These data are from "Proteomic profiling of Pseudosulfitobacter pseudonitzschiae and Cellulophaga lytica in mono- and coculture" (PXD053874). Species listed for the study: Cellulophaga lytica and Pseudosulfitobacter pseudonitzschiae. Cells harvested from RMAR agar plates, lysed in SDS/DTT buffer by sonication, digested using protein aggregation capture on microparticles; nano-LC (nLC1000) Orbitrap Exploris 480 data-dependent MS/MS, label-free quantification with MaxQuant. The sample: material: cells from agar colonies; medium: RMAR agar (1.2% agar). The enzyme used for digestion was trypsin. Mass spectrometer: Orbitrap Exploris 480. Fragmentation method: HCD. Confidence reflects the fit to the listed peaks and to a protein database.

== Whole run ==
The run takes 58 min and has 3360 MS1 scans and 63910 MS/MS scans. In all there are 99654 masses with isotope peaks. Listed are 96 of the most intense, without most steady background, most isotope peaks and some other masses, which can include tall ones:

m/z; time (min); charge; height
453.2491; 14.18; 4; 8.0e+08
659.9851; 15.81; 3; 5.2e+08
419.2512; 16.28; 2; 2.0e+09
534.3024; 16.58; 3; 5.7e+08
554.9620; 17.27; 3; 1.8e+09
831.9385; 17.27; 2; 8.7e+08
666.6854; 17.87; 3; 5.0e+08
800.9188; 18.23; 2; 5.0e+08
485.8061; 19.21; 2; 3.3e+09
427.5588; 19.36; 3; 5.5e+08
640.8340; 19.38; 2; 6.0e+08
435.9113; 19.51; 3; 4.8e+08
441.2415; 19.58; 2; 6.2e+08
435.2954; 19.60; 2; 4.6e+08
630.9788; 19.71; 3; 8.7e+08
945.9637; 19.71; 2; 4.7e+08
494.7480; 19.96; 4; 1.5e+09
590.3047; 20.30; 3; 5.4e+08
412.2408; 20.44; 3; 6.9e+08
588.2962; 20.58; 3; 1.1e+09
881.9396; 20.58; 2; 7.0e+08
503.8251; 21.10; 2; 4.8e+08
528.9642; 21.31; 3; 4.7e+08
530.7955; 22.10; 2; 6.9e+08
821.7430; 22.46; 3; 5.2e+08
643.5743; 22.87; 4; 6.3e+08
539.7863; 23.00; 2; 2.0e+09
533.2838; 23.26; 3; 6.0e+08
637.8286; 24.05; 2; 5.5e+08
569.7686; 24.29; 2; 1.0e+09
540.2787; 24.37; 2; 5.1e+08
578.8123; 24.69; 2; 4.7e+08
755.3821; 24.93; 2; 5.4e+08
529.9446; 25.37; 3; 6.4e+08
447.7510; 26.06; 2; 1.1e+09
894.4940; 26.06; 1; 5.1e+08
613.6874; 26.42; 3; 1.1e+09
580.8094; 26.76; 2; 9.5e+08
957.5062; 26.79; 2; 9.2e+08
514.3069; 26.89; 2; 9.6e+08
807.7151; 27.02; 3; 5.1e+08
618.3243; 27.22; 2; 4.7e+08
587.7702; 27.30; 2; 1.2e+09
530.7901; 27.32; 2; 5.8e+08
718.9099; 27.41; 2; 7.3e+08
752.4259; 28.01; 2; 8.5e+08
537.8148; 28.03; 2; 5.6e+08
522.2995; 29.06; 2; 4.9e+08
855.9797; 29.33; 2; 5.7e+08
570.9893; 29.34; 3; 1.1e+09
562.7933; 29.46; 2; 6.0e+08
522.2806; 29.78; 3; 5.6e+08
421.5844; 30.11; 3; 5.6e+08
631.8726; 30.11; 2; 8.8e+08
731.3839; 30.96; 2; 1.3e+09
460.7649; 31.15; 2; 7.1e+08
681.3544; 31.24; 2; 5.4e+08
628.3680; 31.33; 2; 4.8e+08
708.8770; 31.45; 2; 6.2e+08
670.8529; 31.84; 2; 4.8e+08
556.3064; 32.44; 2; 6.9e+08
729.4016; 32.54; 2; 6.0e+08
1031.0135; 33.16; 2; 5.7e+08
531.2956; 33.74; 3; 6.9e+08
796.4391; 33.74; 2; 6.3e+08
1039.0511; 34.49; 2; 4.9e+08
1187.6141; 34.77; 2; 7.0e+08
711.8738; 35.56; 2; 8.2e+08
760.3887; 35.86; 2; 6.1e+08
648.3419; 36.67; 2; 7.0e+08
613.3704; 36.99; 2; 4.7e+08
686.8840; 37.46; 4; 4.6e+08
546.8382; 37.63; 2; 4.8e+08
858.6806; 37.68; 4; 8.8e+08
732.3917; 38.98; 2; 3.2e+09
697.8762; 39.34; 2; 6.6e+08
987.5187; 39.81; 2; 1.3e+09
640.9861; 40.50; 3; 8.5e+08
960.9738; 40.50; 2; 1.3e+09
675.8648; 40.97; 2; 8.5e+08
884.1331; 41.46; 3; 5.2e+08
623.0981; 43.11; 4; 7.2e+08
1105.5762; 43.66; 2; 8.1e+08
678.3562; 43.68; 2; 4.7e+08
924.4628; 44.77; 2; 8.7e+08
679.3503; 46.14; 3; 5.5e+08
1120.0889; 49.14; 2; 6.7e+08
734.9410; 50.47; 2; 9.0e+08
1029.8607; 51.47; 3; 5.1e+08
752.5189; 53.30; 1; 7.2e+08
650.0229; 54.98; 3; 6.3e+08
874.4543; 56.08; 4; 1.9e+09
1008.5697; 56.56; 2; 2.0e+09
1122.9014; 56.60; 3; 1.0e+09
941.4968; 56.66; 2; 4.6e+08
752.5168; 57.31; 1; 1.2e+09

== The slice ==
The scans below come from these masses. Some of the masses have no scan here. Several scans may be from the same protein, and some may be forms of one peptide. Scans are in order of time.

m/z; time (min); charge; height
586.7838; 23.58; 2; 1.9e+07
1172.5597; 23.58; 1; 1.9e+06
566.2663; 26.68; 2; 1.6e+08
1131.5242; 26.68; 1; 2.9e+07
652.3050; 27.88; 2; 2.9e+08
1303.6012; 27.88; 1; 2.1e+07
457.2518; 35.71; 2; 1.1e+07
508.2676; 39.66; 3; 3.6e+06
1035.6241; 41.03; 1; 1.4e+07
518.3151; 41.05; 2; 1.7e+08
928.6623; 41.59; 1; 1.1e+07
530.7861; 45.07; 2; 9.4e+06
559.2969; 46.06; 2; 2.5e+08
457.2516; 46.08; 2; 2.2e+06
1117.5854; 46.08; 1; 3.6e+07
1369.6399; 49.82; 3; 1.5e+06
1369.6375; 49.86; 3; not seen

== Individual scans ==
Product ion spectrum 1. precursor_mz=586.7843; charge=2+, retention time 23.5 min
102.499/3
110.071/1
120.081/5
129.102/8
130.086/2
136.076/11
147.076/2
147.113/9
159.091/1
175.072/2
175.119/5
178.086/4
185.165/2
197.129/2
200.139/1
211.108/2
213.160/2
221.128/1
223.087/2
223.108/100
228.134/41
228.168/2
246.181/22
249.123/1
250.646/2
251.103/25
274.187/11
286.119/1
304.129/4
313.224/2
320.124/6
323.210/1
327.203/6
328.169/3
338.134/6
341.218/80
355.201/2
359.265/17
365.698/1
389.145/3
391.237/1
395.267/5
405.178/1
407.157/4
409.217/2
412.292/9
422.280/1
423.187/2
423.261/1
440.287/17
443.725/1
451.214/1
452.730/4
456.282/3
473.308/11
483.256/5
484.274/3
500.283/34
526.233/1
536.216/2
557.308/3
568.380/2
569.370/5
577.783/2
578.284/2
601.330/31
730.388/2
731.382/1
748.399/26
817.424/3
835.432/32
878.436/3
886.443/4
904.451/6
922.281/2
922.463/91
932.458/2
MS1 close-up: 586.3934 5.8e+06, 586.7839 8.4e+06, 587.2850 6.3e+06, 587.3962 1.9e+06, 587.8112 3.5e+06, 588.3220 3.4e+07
Ion assignments: 175.119 is y1 +R, 274.187 is y2 +V, 500.283 is y4 +PE, 601.330 is y5 +T, 748.399 is y6 +F, 835.432 is y7 +S, 922.463 is y8 +S, 251.103 is b2 +SY, 338.134 is b3 +S, 483.256 is y4-17, 730.388 is y6-18, 365.698 is y6-18^2, 817.424 is y7-18, 409.217 is y7-18^2, 904.451 is y8-18, 452.730 is y8-18^2, 320.124 is b3-18, 407.157 is b4-18, 223.108 is a2, 577.783 is precursor-18^2, 147.076 is int. SS-28, 175.072 is int. SS, 221.128 is int. FT-28, 249.123 is int. FT, 423.187 is int. SSFT, 120.081 is immonium F, 136.076 is immonium Y, 578.284 is precursor-18^2 isotope
Hits: {"SYSSFTPEVR": "99%"}
From: DUF3575 domain-containing protein (Celly_0556, F0RAJ8)

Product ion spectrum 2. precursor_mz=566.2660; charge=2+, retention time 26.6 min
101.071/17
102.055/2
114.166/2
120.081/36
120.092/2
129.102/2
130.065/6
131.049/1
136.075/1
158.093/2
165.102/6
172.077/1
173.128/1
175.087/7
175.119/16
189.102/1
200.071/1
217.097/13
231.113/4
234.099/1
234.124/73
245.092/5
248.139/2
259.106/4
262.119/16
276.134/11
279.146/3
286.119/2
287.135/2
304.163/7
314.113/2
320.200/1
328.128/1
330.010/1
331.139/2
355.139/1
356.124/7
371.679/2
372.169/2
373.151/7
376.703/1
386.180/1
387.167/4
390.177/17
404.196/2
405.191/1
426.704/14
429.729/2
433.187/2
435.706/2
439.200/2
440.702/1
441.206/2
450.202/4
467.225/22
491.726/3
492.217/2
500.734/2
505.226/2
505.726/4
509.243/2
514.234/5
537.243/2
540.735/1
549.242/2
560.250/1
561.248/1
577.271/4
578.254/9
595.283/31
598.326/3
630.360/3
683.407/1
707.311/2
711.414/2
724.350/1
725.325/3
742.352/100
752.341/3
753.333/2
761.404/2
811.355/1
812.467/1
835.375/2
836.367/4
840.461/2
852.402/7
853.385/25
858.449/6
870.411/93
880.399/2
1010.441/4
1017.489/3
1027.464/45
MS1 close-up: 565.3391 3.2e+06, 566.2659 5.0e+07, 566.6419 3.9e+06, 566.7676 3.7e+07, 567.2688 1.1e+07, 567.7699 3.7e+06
Ion assignments: 175.119 is y1 +R, 304.163 is y2 +E, 467.225 is y3 +Y, 595.283 is y4 +Q, 742.352 is y5 +F, 371.679 is y5^2, 870.411 is y6 +Q, 435.706 is y6^2, 509.243 is y7^2 +F, 262.119 is b2 +NF, 390.177 is b3 +Q, 537.243 is b4 +F, 158.093 is y1-17, 287.135 is y2-17, 450.202 is y3-17, 577.271 is y4-18, 578.254 is y4-17, 725.325 is y5-17, 852.402 is y6-18, 853.385 is y6-17, 426.704 is y6-18^2, 500.734 is y7-17^2, 245.092 is b2-17, 372.169 is b3-18, 373.151 is b3-17, 234.124 is a2, 248.139 is int. FQ-28, 276.134 is int. FQ, 404.196 is int. QFQ, 439.200 is int. FQY, 101.071 is immonium Q, 102.055 is immonium E, 120.081 is immonium F, 136.075 is immonium Y
Hits: {"NFQFQYER": "99%"}
From: DUF3575 domain-containing protein (Celly_0556, F0RAJ8)
Looks chimeric with: ARLEQIEPMEVVQR (3+, m/z 566.64): 630.360 is y5, 711.414 is b6, 840.461 is b7, 858.449 is y7

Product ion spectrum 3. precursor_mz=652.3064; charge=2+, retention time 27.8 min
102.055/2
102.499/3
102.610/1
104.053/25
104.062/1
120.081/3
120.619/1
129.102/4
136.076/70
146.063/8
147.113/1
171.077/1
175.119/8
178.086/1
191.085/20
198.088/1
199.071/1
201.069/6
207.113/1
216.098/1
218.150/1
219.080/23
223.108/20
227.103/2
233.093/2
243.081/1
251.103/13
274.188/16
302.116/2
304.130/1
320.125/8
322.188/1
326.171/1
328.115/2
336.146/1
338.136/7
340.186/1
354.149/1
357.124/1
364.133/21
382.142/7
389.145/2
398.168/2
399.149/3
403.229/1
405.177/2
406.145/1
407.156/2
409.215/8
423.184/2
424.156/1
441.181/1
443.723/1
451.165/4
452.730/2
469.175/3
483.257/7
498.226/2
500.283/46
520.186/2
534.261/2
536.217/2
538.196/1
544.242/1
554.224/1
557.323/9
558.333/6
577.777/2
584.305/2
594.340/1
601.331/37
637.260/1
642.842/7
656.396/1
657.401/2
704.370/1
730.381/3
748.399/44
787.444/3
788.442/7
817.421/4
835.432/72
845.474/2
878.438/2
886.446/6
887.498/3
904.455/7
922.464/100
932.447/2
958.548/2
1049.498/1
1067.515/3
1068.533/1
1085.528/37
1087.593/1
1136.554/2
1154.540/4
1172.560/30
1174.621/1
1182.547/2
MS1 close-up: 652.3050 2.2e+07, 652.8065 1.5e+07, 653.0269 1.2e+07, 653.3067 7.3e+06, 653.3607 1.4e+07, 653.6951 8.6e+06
Against scan 1, this peptide measures about 131.04 Da heavier. Recurring here: scan 1's y1, y2, y4, y5, y6, y7 and y8. Shifted by that mass: scan 1's b2 to 382.142 (b3 here), b3 to 469.175 (b4 here).
Ion assignments: 175.119 is y1 +R, 274.188 is y2 +V, 403.229 is y3 +E, 500.283 is y4 +P, 601.331 is y5 +T, 748.399 is y6 +F, 835.432 is y7 +S, 922.464 is y8 +S, 1085.528 is y9 +Y, 1172.560 is y10 +S, 219.080 is b2 +MS, 382.142 is b3 +Y, 469.175 is b4 +S, 483.257 is y4-17, 584.305 is y5-17, 817.421 is y7-18, 409.215 is y7-18^2, 904.455 is y8-18, 452.730 is y8-18^2, 1067.515 is y9-18, 534.261 is y9-18^2, 1154.540 is y10-18, 577.777 is y10-18^2, 201.069 is b2-18, 364.133 is b3-18, 451.165 is b4-18, 538.196 is b5-18, 191.085 is a2, 354.149 is a3, 441.181 is a4, 223.108 is int. SY-28, 227.103 is int. PE, 233.093 is int. SY-18, 251.103 is int. SY, 320.125 is int. SYS-18, 326.171 is int. PEV, 338.136 is int. SYS, 102.055 is immonium E, 104.053 is immonium M, 120.081 is immonium F, 136.076 is immonium Y
Hits: {"MSYSSFTPEVR": "99%"}
From: DUF3575 domain-containing protein (Celly_0556, F0RAJ8)

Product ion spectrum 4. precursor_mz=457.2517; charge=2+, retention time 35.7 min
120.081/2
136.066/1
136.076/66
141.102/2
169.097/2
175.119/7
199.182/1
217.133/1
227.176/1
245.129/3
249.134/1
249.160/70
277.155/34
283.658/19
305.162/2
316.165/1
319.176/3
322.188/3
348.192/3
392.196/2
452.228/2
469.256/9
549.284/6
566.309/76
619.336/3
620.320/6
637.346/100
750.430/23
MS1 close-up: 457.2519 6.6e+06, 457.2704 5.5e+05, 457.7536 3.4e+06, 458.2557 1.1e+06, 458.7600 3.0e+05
Ion assignments: 175.119 is y1 +R, 322.188 is y2 +F, 469.256 is y3 +F, 566.309 is y4 +P, 283.658 is y4^2, 637.346 is y5 +A, 319.176 is y5^2, 750.430 is y6 +L, 277.155 is b2 +YL, 348.192 is b3 +A, 305.162 is y2-17, 452.228 is y3-17, 549.284 is y4-17, 620.320 is y5-17, 249.160 is a2, 141.102 is int. AP-28, 169.097 is int. AP, 217.133 is int. PF-28, 245.129 is int. PF, 316.165 is int. APF, 392.196 is int. PFF, 120.081 is immonium F, 136.076 is immonium Y
Hits: {"YLAPFFR": "99%"}
From: DUF3575 domain-containing protein (Celly_0556, F0RAJ8)

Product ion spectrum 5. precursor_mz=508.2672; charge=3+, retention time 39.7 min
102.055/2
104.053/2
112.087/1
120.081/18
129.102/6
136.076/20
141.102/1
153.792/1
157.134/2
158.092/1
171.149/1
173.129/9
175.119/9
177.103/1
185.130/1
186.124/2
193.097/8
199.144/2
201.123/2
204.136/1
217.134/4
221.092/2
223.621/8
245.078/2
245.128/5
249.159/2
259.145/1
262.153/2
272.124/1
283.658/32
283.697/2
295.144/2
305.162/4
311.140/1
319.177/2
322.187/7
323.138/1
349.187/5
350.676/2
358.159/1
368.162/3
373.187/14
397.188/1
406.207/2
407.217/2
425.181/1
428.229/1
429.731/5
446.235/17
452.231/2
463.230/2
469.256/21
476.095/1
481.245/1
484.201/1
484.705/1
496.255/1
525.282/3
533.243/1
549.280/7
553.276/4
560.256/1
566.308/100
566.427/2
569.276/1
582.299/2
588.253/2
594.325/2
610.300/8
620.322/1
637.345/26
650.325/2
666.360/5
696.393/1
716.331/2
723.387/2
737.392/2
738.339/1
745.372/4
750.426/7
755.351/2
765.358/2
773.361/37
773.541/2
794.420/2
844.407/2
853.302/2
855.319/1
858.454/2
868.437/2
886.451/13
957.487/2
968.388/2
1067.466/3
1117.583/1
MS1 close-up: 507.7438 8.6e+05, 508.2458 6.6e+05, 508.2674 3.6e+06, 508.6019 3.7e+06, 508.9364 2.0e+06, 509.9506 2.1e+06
Relative to scan 4, the neutral mass is about 609.29 Da heavier. Recurring here: that scan's y1, y2, y3, y4, y4^2, y5, y5^2 and y6. Moved by the same mass: that scan's b2 to 886.451 (b8 here), b3 to 957.487 (b9 here).
Ion assignments: 175.119 is y1 +R, 322.187 is y2 +F, 469.256 is y3 +F, 566.308 is y4 +P, 283.658 is y4^2, 637.345 is y5 +A, 319.177 is y5^2, 750.426 is y6 +L, 1117.583 is y9 +GFY, 221.092 is b2 +GY, 406.207 is b4 +GK, 463.230 is b5 +G, 610.300 is b6 +F, 773.361 is b7 +Y, 886.451 is b8 +L, 957.487 is b9 +A, 158.092 is y1-17, 305.162 is y2-17, 452.231 is y3-17, 549.280 is y4-17, 620.322 is y5-17, 755.351 is b7-18, 868.437 is b8-18, 193.097 is a2, 745.372 is a7, 858.454 is a8, 157.134 is int. LA-28, 185.130 is int. LA, 186.124 is int. GK, 217.134 is int. PF-28, 245.128 is int. PF, 295.144 is int. FF, 311.140 is int. FY, 349.187 is int. YGK, 368.162 is int. GFY, 481.245 is int. GFYL, 496.255 is int. KGFY, 112.087 is immonium R-17, 120.081 is immonium F, 136.076 is immonium Y
Hits: {"GYGKGFYLAPFFR": "99%"}
From: DUF3575 domain-containing protein (Celly_0556, F0RAJ8)

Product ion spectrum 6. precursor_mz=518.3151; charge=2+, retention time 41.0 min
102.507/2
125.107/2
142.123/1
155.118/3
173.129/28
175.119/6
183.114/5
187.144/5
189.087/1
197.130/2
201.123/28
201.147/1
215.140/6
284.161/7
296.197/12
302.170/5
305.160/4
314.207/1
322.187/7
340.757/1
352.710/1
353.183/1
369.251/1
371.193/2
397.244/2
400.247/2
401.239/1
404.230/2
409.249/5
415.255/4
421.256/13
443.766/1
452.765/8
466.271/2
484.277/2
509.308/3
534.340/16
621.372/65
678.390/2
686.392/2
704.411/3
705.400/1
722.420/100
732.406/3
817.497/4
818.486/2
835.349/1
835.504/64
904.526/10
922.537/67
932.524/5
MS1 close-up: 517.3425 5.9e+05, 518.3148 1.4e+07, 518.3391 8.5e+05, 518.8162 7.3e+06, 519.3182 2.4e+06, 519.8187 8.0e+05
Ion assignments: 175.119 is y1 +R, 322.187 is y2 +F, 421.256 is y3 +V, 534.340 is y4 +L, 621.372 is y5 +S, 722.420 is y6 +T, 835.504 is y7 +L, 922.537 is y8 +S, 201.123 is b2 +LS, 314.207 is b3 +L, 415.255 is b4 +T, 305.160 is y2-17, 404.230 is y3-17, 704.411 is y6-18, 705.400 is y6-17, 352.710 is y6-18^2, 817.497 is y7-18, 409.249 is y7-18^2, 904.526 is y8-18, 452.765 is y8-18^2, 183.114 is b2-18, 296.197 is b3-18, 397.244 is b4-18, 484.277 is b5-18, 173.129 is a2, 509.308 is precursor-18^2, 187.144 is int. LT-28, 189.087 is int. TS, 197.130 is int. LT-18, 215.140 is int. LT, 284.161 is int. SLT-18, 302.170 is int. SLT, 401.239 is int. TSLV
Hits: {"LSLTSLVFR": "99%"}
From: DUF3575 domain-containing protein (Celly_0556, F0RAJ8)

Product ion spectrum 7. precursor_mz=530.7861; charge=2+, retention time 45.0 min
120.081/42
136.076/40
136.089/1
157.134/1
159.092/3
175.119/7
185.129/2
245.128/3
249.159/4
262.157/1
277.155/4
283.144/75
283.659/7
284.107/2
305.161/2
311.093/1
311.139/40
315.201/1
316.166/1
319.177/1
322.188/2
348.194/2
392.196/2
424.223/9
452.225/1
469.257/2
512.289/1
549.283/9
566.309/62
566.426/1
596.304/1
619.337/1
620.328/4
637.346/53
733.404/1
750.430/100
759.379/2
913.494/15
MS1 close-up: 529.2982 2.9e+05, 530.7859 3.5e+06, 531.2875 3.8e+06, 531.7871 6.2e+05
Against scan 4, this peptide measures about 147.07 Da heavier. Recurring here: scan 4's y1, y2, y3, y4, y4^2, y5, y5^2 and y6. Moved by the same mass: scan 4's b2 to 424.223 (b3 here).
Ion assignments: 175.119 is y1 +R, 322.188 is y2 +F, 469.257 is y3 +F, 566.309 is y4 +P, 283.659 is y4^2, 637.346 is y5 +A, 319.177 is y5^2, 750.430 is y6 +L, 913.494 is y7 +Y, 311.139 is b2 +FY, 424.223 is b3 +L, 305.161 is y2-17, 452.225 is y3-17, 549.283 is y4-17, 733.404 is y6-17, 283.144 is a2, 157.134 is int. LA-28, 185.129 is int. LA, 245.128 is int. PF, 249.159 is int. YL-28, 277.155 is int. YL, 316.166 is int. APF, 348.194 is int. YLA, 392.196 is int. PFF, 120.081 is immonium F, 136.076 is immonium Y
Hits: {"FYLAPFFR": "99%"}
From: DUF3575 domain-containing protein (Celly_0556, F0RAJ8)

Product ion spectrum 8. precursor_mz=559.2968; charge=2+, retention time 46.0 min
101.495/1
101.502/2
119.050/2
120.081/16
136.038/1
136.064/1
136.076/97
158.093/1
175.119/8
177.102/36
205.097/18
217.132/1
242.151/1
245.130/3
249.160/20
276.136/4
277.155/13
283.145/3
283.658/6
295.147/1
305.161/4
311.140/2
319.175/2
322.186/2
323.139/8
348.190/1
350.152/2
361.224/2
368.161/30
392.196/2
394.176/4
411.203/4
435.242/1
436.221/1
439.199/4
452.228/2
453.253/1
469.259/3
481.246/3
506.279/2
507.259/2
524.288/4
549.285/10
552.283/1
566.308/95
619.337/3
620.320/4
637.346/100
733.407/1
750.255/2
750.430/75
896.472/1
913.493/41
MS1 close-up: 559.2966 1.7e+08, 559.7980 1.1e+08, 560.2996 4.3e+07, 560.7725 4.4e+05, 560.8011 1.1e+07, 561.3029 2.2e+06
Against scan 7, this peptide measures about 57.02 Da heavier. Recurring here: that scan's y2, y3, y4, y4^2, y5, y5^2, y6 and y7. Moved by the same mass: that scan's b2 to 368.161 (b3 here), b3 to 481.246 (b4 here).
Ion assignments: 175.119 is y1 +R, 322.186 is y2 +F, 469.259 is y3 +F, 566.308 is y4 +P, 283.658 is y4^2, 637.346 is y5 +A, 319.175 is y5^2, 750.430 is y6 +L, 913.493 is y7 +Y, 205.097 is b2 +GF, 368.161 is b3 +Y, 481.246 is b4 +L, 552.283 is b5 +A, 158.093 is y1-17, 305.161 is y2-17, 452.228 is y3-17, 549.285 is y4-17, 620.320 is y5-17, 733.407 is y6-17, 896.472 is y7-17, 350.152 is b3-18, 177.102 is a2, 453.253 is a4, 524.288 is a5, 217.132 is int. PF-28, 245.130 is int. PF, 249.160 is int. YL-28, 277.155 is int. YL, 283.145 is int. FY-28, 311.140 is int. FY, 348.190 is int. YLA, 392.196 is int. PFF, 120.081 is immonium F, 136.076 is immonium Y
Hits: {"GFYLAPFFR": "99%"}
From: DUF3575 domain-containing protein (Celly_0556, F0RAJ8)

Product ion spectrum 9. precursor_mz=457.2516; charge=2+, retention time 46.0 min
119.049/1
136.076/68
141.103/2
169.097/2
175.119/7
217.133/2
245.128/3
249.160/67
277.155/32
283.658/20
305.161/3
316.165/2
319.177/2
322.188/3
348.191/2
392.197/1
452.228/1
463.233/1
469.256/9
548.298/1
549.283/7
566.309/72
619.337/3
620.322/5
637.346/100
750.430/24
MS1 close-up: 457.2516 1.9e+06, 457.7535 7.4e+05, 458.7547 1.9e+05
Same precursor as scan 4, but 10 min later. Shared peaks include scan 4's y1, y2, y3, y4, y4^2, y5, y5^2 and y6.
Ion assignments: 175.119 is y1 +R, 322.188 is y2 +F, 469.256 is y3 +F, 566.309 is y4 +P, 283.658 is y4^2, 637.346 is y5 +A, 319.177 is y5^2, 750.430 is y6 +L, 277.155 is b2 +YL, 348.191 is b3 +A, 305.161 is y2-17, 452.228 is y3-17, 548.298 is y4-18, 549.283 is y4-17, 620.322 is y5-17, 249.160 is a2, 141.103 is int. AP-28, 169.097 is int. AP, 217.133 is int. PF-28, 245.128 is int. PF, 316.165 is int. APF, 392.197 is int. PFF, 463.233 is int. APFF, 136.076 is immonium Y
Hits: {"YLAPFFR": "99%"}
From: DUF3575 domain-containing protein (Celly_0556, F0RAJ8)

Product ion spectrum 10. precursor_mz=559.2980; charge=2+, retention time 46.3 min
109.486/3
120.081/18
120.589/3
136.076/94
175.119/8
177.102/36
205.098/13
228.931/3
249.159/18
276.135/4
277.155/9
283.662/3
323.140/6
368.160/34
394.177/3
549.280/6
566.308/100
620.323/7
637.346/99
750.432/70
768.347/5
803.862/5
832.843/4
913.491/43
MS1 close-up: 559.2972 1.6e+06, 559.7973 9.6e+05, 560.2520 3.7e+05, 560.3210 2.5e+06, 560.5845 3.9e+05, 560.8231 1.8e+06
The same precursor as scan 8 and at about the same time. The peaks in common include scan 8's b2, b3, y1, y4, y4^2, y5, y6 and y7.
Ion assignments: 175.119 is y1 +R, 566.308 is y4 +PFF, 283.662 is y4^2, 637.346 is y5 +A, 750.432 is y6 +L, 913.491 is y7 +Y, 205.098 is b2 +GF, 368.160 is b3 +Y, 549.280 is y4-17, 620.323 is y5-17, 177.102 is a2, 249.159 is int. YL-28, 277.155 is int. YL, 120.081 is immonium F, 136.076 is immonium Y
Hits: {"GFYLAPFFR": "99%"}
From: DUF3575 domain-containing protein (Celly_0556, F0RAJ8)

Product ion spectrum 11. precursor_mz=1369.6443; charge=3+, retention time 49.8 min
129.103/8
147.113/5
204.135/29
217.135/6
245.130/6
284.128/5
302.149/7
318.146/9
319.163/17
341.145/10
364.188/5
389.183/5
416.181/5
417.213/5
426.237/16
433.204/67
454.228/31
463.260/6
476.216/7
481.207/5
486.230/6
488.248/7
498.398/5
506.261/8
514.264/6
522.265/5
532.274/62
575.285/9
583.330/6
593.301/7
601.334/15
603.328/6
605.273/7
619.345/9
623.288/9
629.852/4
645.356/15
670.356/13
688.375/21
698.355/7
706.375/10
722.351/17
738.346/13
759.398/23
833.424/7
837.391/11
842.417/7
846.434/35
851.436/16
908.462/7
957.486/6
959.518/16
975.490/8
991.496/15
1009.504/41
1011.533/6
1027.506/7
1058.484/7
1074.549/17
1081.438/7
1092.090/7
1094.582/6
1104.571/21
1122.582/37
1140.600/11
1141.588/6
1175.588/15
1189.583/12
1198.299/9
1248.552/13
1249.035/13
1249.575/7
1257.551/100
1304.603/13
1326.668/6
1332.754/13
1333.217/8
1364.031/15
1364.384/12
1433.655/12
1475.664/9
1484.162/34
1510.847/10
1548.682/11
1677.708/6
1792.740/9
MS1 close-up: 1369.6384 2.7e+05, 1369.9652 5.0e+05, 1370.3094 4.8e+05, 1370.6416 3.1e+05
Ion assignments: 147.113 is y1 +K, 204.135 is y2 +G, 319.163 is y3 +D, 433.204 is y4 +N, 532.274 is y5 +V, 645.356 is y6 +I, 759.398 is y7 +N, 846.434 is y8 +S, 959.518 is y9 +L, 1074.549 is y10 +D, 1189.583 is y11 +D, 1304.603 is y12 +D, 1433.655 is y13 +E, 1548.682 is y14 +D, 1677.708 is y15 +E, 1792.740 is y16 +D, 1257.551 is y23^2, 1484.162 is y28^2, 506.261 is b5, 619.345 is b6 +L, 706.375 is b7 +S, 1027.506 is b10 +YGT, 1140.600 is b11 +I, 129.103 is y1-18, 416.181 is y4-17, 514.264 is y5-18, 1248.552 is y23-18^2, 1249.035 is y23-17^2, 1475.664 is y28-17^2, 318.146 is b3-18, 417.213 is b4-18, 488.248 is b5-18, 601.334 is b6-18, 688.375 is b7-18, 851.436 is b8-18, 908.462 is b9-18, 1009.504 is b10-18, 1122.582 is b11-18, 217.135 is int. PF-28, 245.130 is int. PF, 302.149 is int. PFG, 341.145 is int. PEGG, 364.188 is int. LSY, 389.183 is int. PFGS, 454.228 is int. PEGGI, 476.216 is int. PFGSS, 623.288 is int. PFGSSF
Hits: {"TFSVALSYGTIPEGGIPFGSSFVDEDEDDDLSNIVNDGK": "99%"}
From: DUF3575 domain-containing protein (Celly_0556, F0RAJ8)

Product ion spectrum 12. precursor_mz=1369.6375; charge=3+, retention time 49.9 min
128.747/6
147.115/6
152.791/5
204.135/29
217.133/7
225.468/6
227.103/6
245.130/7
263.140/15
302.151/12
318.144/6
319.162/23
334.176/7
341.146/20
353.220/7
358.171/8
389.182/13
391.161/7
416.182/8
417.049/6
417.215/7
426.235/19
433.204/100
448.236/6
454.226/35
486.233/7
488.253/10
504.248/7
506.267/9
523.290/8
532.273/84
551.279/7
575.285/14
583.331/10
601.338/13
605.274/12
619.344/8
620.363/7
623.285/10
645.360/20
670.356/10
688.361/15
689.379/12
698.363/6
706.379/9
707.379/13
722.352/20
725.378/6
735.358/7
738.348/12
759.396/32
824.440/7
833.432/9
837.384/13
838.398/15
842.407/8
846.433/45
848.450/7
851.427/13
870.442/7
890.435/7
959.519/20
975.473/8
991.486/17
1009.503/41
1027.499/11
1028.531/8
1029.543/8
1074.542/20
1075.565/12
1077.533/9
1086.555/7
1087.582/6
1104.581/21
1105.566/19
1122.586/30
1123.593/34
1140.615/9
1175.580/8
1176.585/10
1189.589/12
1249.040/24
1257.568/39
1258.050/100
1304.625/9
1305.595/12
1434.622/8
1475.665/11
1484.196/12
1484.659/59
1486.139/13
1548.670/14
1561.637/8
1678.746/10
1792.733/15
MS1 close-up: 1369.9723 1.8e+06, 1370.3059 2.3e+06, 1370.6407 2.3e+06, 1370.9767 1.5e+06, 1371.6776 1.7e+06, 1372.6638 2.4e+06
Same precursor as scan 11 and at about the same time. The peaks in common include scan 11's y7, y8, y9, y10, y11, y14, y16 and y23^2.
Ion assignments: 147.115 is y1 +K, 204.135 is y2 +G, 319.162 is y3 +D, 433.204 is y4 +N, 532.273 is y5 +V, 645.360 is y6 +I, 759.396 is y7 +N, 846.433 is y8 +S, 959.519 is y9 +L, 1074.542 is y10 +D, 1189.589 is y11 +D, 1548.670 is y14 +DED, 1792.733 is y16 +DE, 1257.568 is y23^2, 506.267 is b5, 619.344 is b6 +L, 706.379 is b7 +S, 1027.499 is b10 +YGT, 1140.615 is b11 +I, 416.182 is y4-17, 1249.040 is y23-17^2, 1305.595 is y24-17^2, 1475.665 is y28-17^2, 318.144 is b3-18, 417.215 is b4-18, 488.253 is b5-18, 601.338 is b6-18, 688.361 is b7-18, 851.427 is b8-18, 1009.503 is b10-18, 1122.586 is b11-18, 217.133 is int. PF-28, 227.103 is int. PE, 245.130 is int. PF, 302.151 is int. PFG, 334.176 is int. FSV, 341.146 is int. PEGG, 389.182 is int. PFGS, 623.285 is int. PFGSSF, 1123.593 is b11-18 isotope
Hits: {"TFSVALSYGTIPEGGIPFGSSFVDEDEDDDLSNIVNDGK": "99%"}
From: DUF3575 domain-containing protein (Celly_0556, F0RAJ8)

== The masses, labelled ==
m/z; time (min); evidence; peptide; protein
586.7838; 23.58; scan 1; SYSSFTPEVR; DUF3575 domain-containing protein (F0RAJ8)
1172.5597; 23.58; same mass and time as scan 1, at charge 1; SYSSFTPEVR; DUF3575 domain-containing protein (F0RAJ8)
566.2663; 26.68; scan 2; NFQFQYER; DUF3575 domain-containing protein (F0RAJ8)
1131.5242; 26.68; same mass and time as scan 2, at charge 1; NFQFQYER; DUF3575 domain-containing protein (F0RAJ8)
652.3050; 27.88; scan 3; MSYSSFTPEVR; DUF3575 domain-containing protein (F0RAJ8)
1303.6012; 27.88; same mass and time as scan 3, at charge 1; MSYSSFTPEVR; DUF3575 domain-containing protein (F0RAJ8)
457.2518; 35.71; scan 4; YLAPFFR; DUF3575 domain-containing protein (F0RAJ8)
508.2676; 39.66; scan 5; GYGKGFYLAPFFR; DUF3575 domain-containing protein (F0RAJ8)
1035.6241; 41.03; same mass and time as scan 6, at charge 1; LSLTSLVFR; DUF3575 domain-containing protein (F0RAJ8)
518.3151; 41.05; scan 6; LSLTSLVFR; DUF3575 domain-containing protein (F0RAJ8)
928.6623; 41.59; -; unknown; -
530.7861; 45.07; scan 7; FYLAPFFR; DUF3575 domain-containing protein (F0RAJ8)
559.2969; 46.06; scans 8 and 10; GFYLAPFFR; DUF3575 domain-containing protein (F0RAJ8)
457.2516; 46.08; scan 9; YLAPFFR; DUF3575 domain-containing protein (F0RAJ8)
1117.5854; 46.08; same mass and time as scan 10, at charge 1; GFYLAPFFR; DUF3575 domain-containing protein (F0RAJ8)
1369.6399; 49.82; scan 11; TFSVALSYGTIPEGGIPFGSSFVDEDEDDDLSNIVNDGK; DUF3575 domain-containing protein (F0RAJ8)
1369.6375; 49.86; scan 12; TFSVALSYGTIPEGGIPFGSSFVDEDEDDDLSNIVNDGK; DUF3575 domain-containing protein (F0RAJ8)

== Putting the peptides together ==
- Scans 1, 2, 3, 4, 5, 6, 7, 8, 9, 10, 11 and 12: 9 peptides of DUF3575 domain-containing protein (Celly_0556, F0RAJ8). These scans cover residues 48-64, 69-118 and 125-137 of its 263 residues.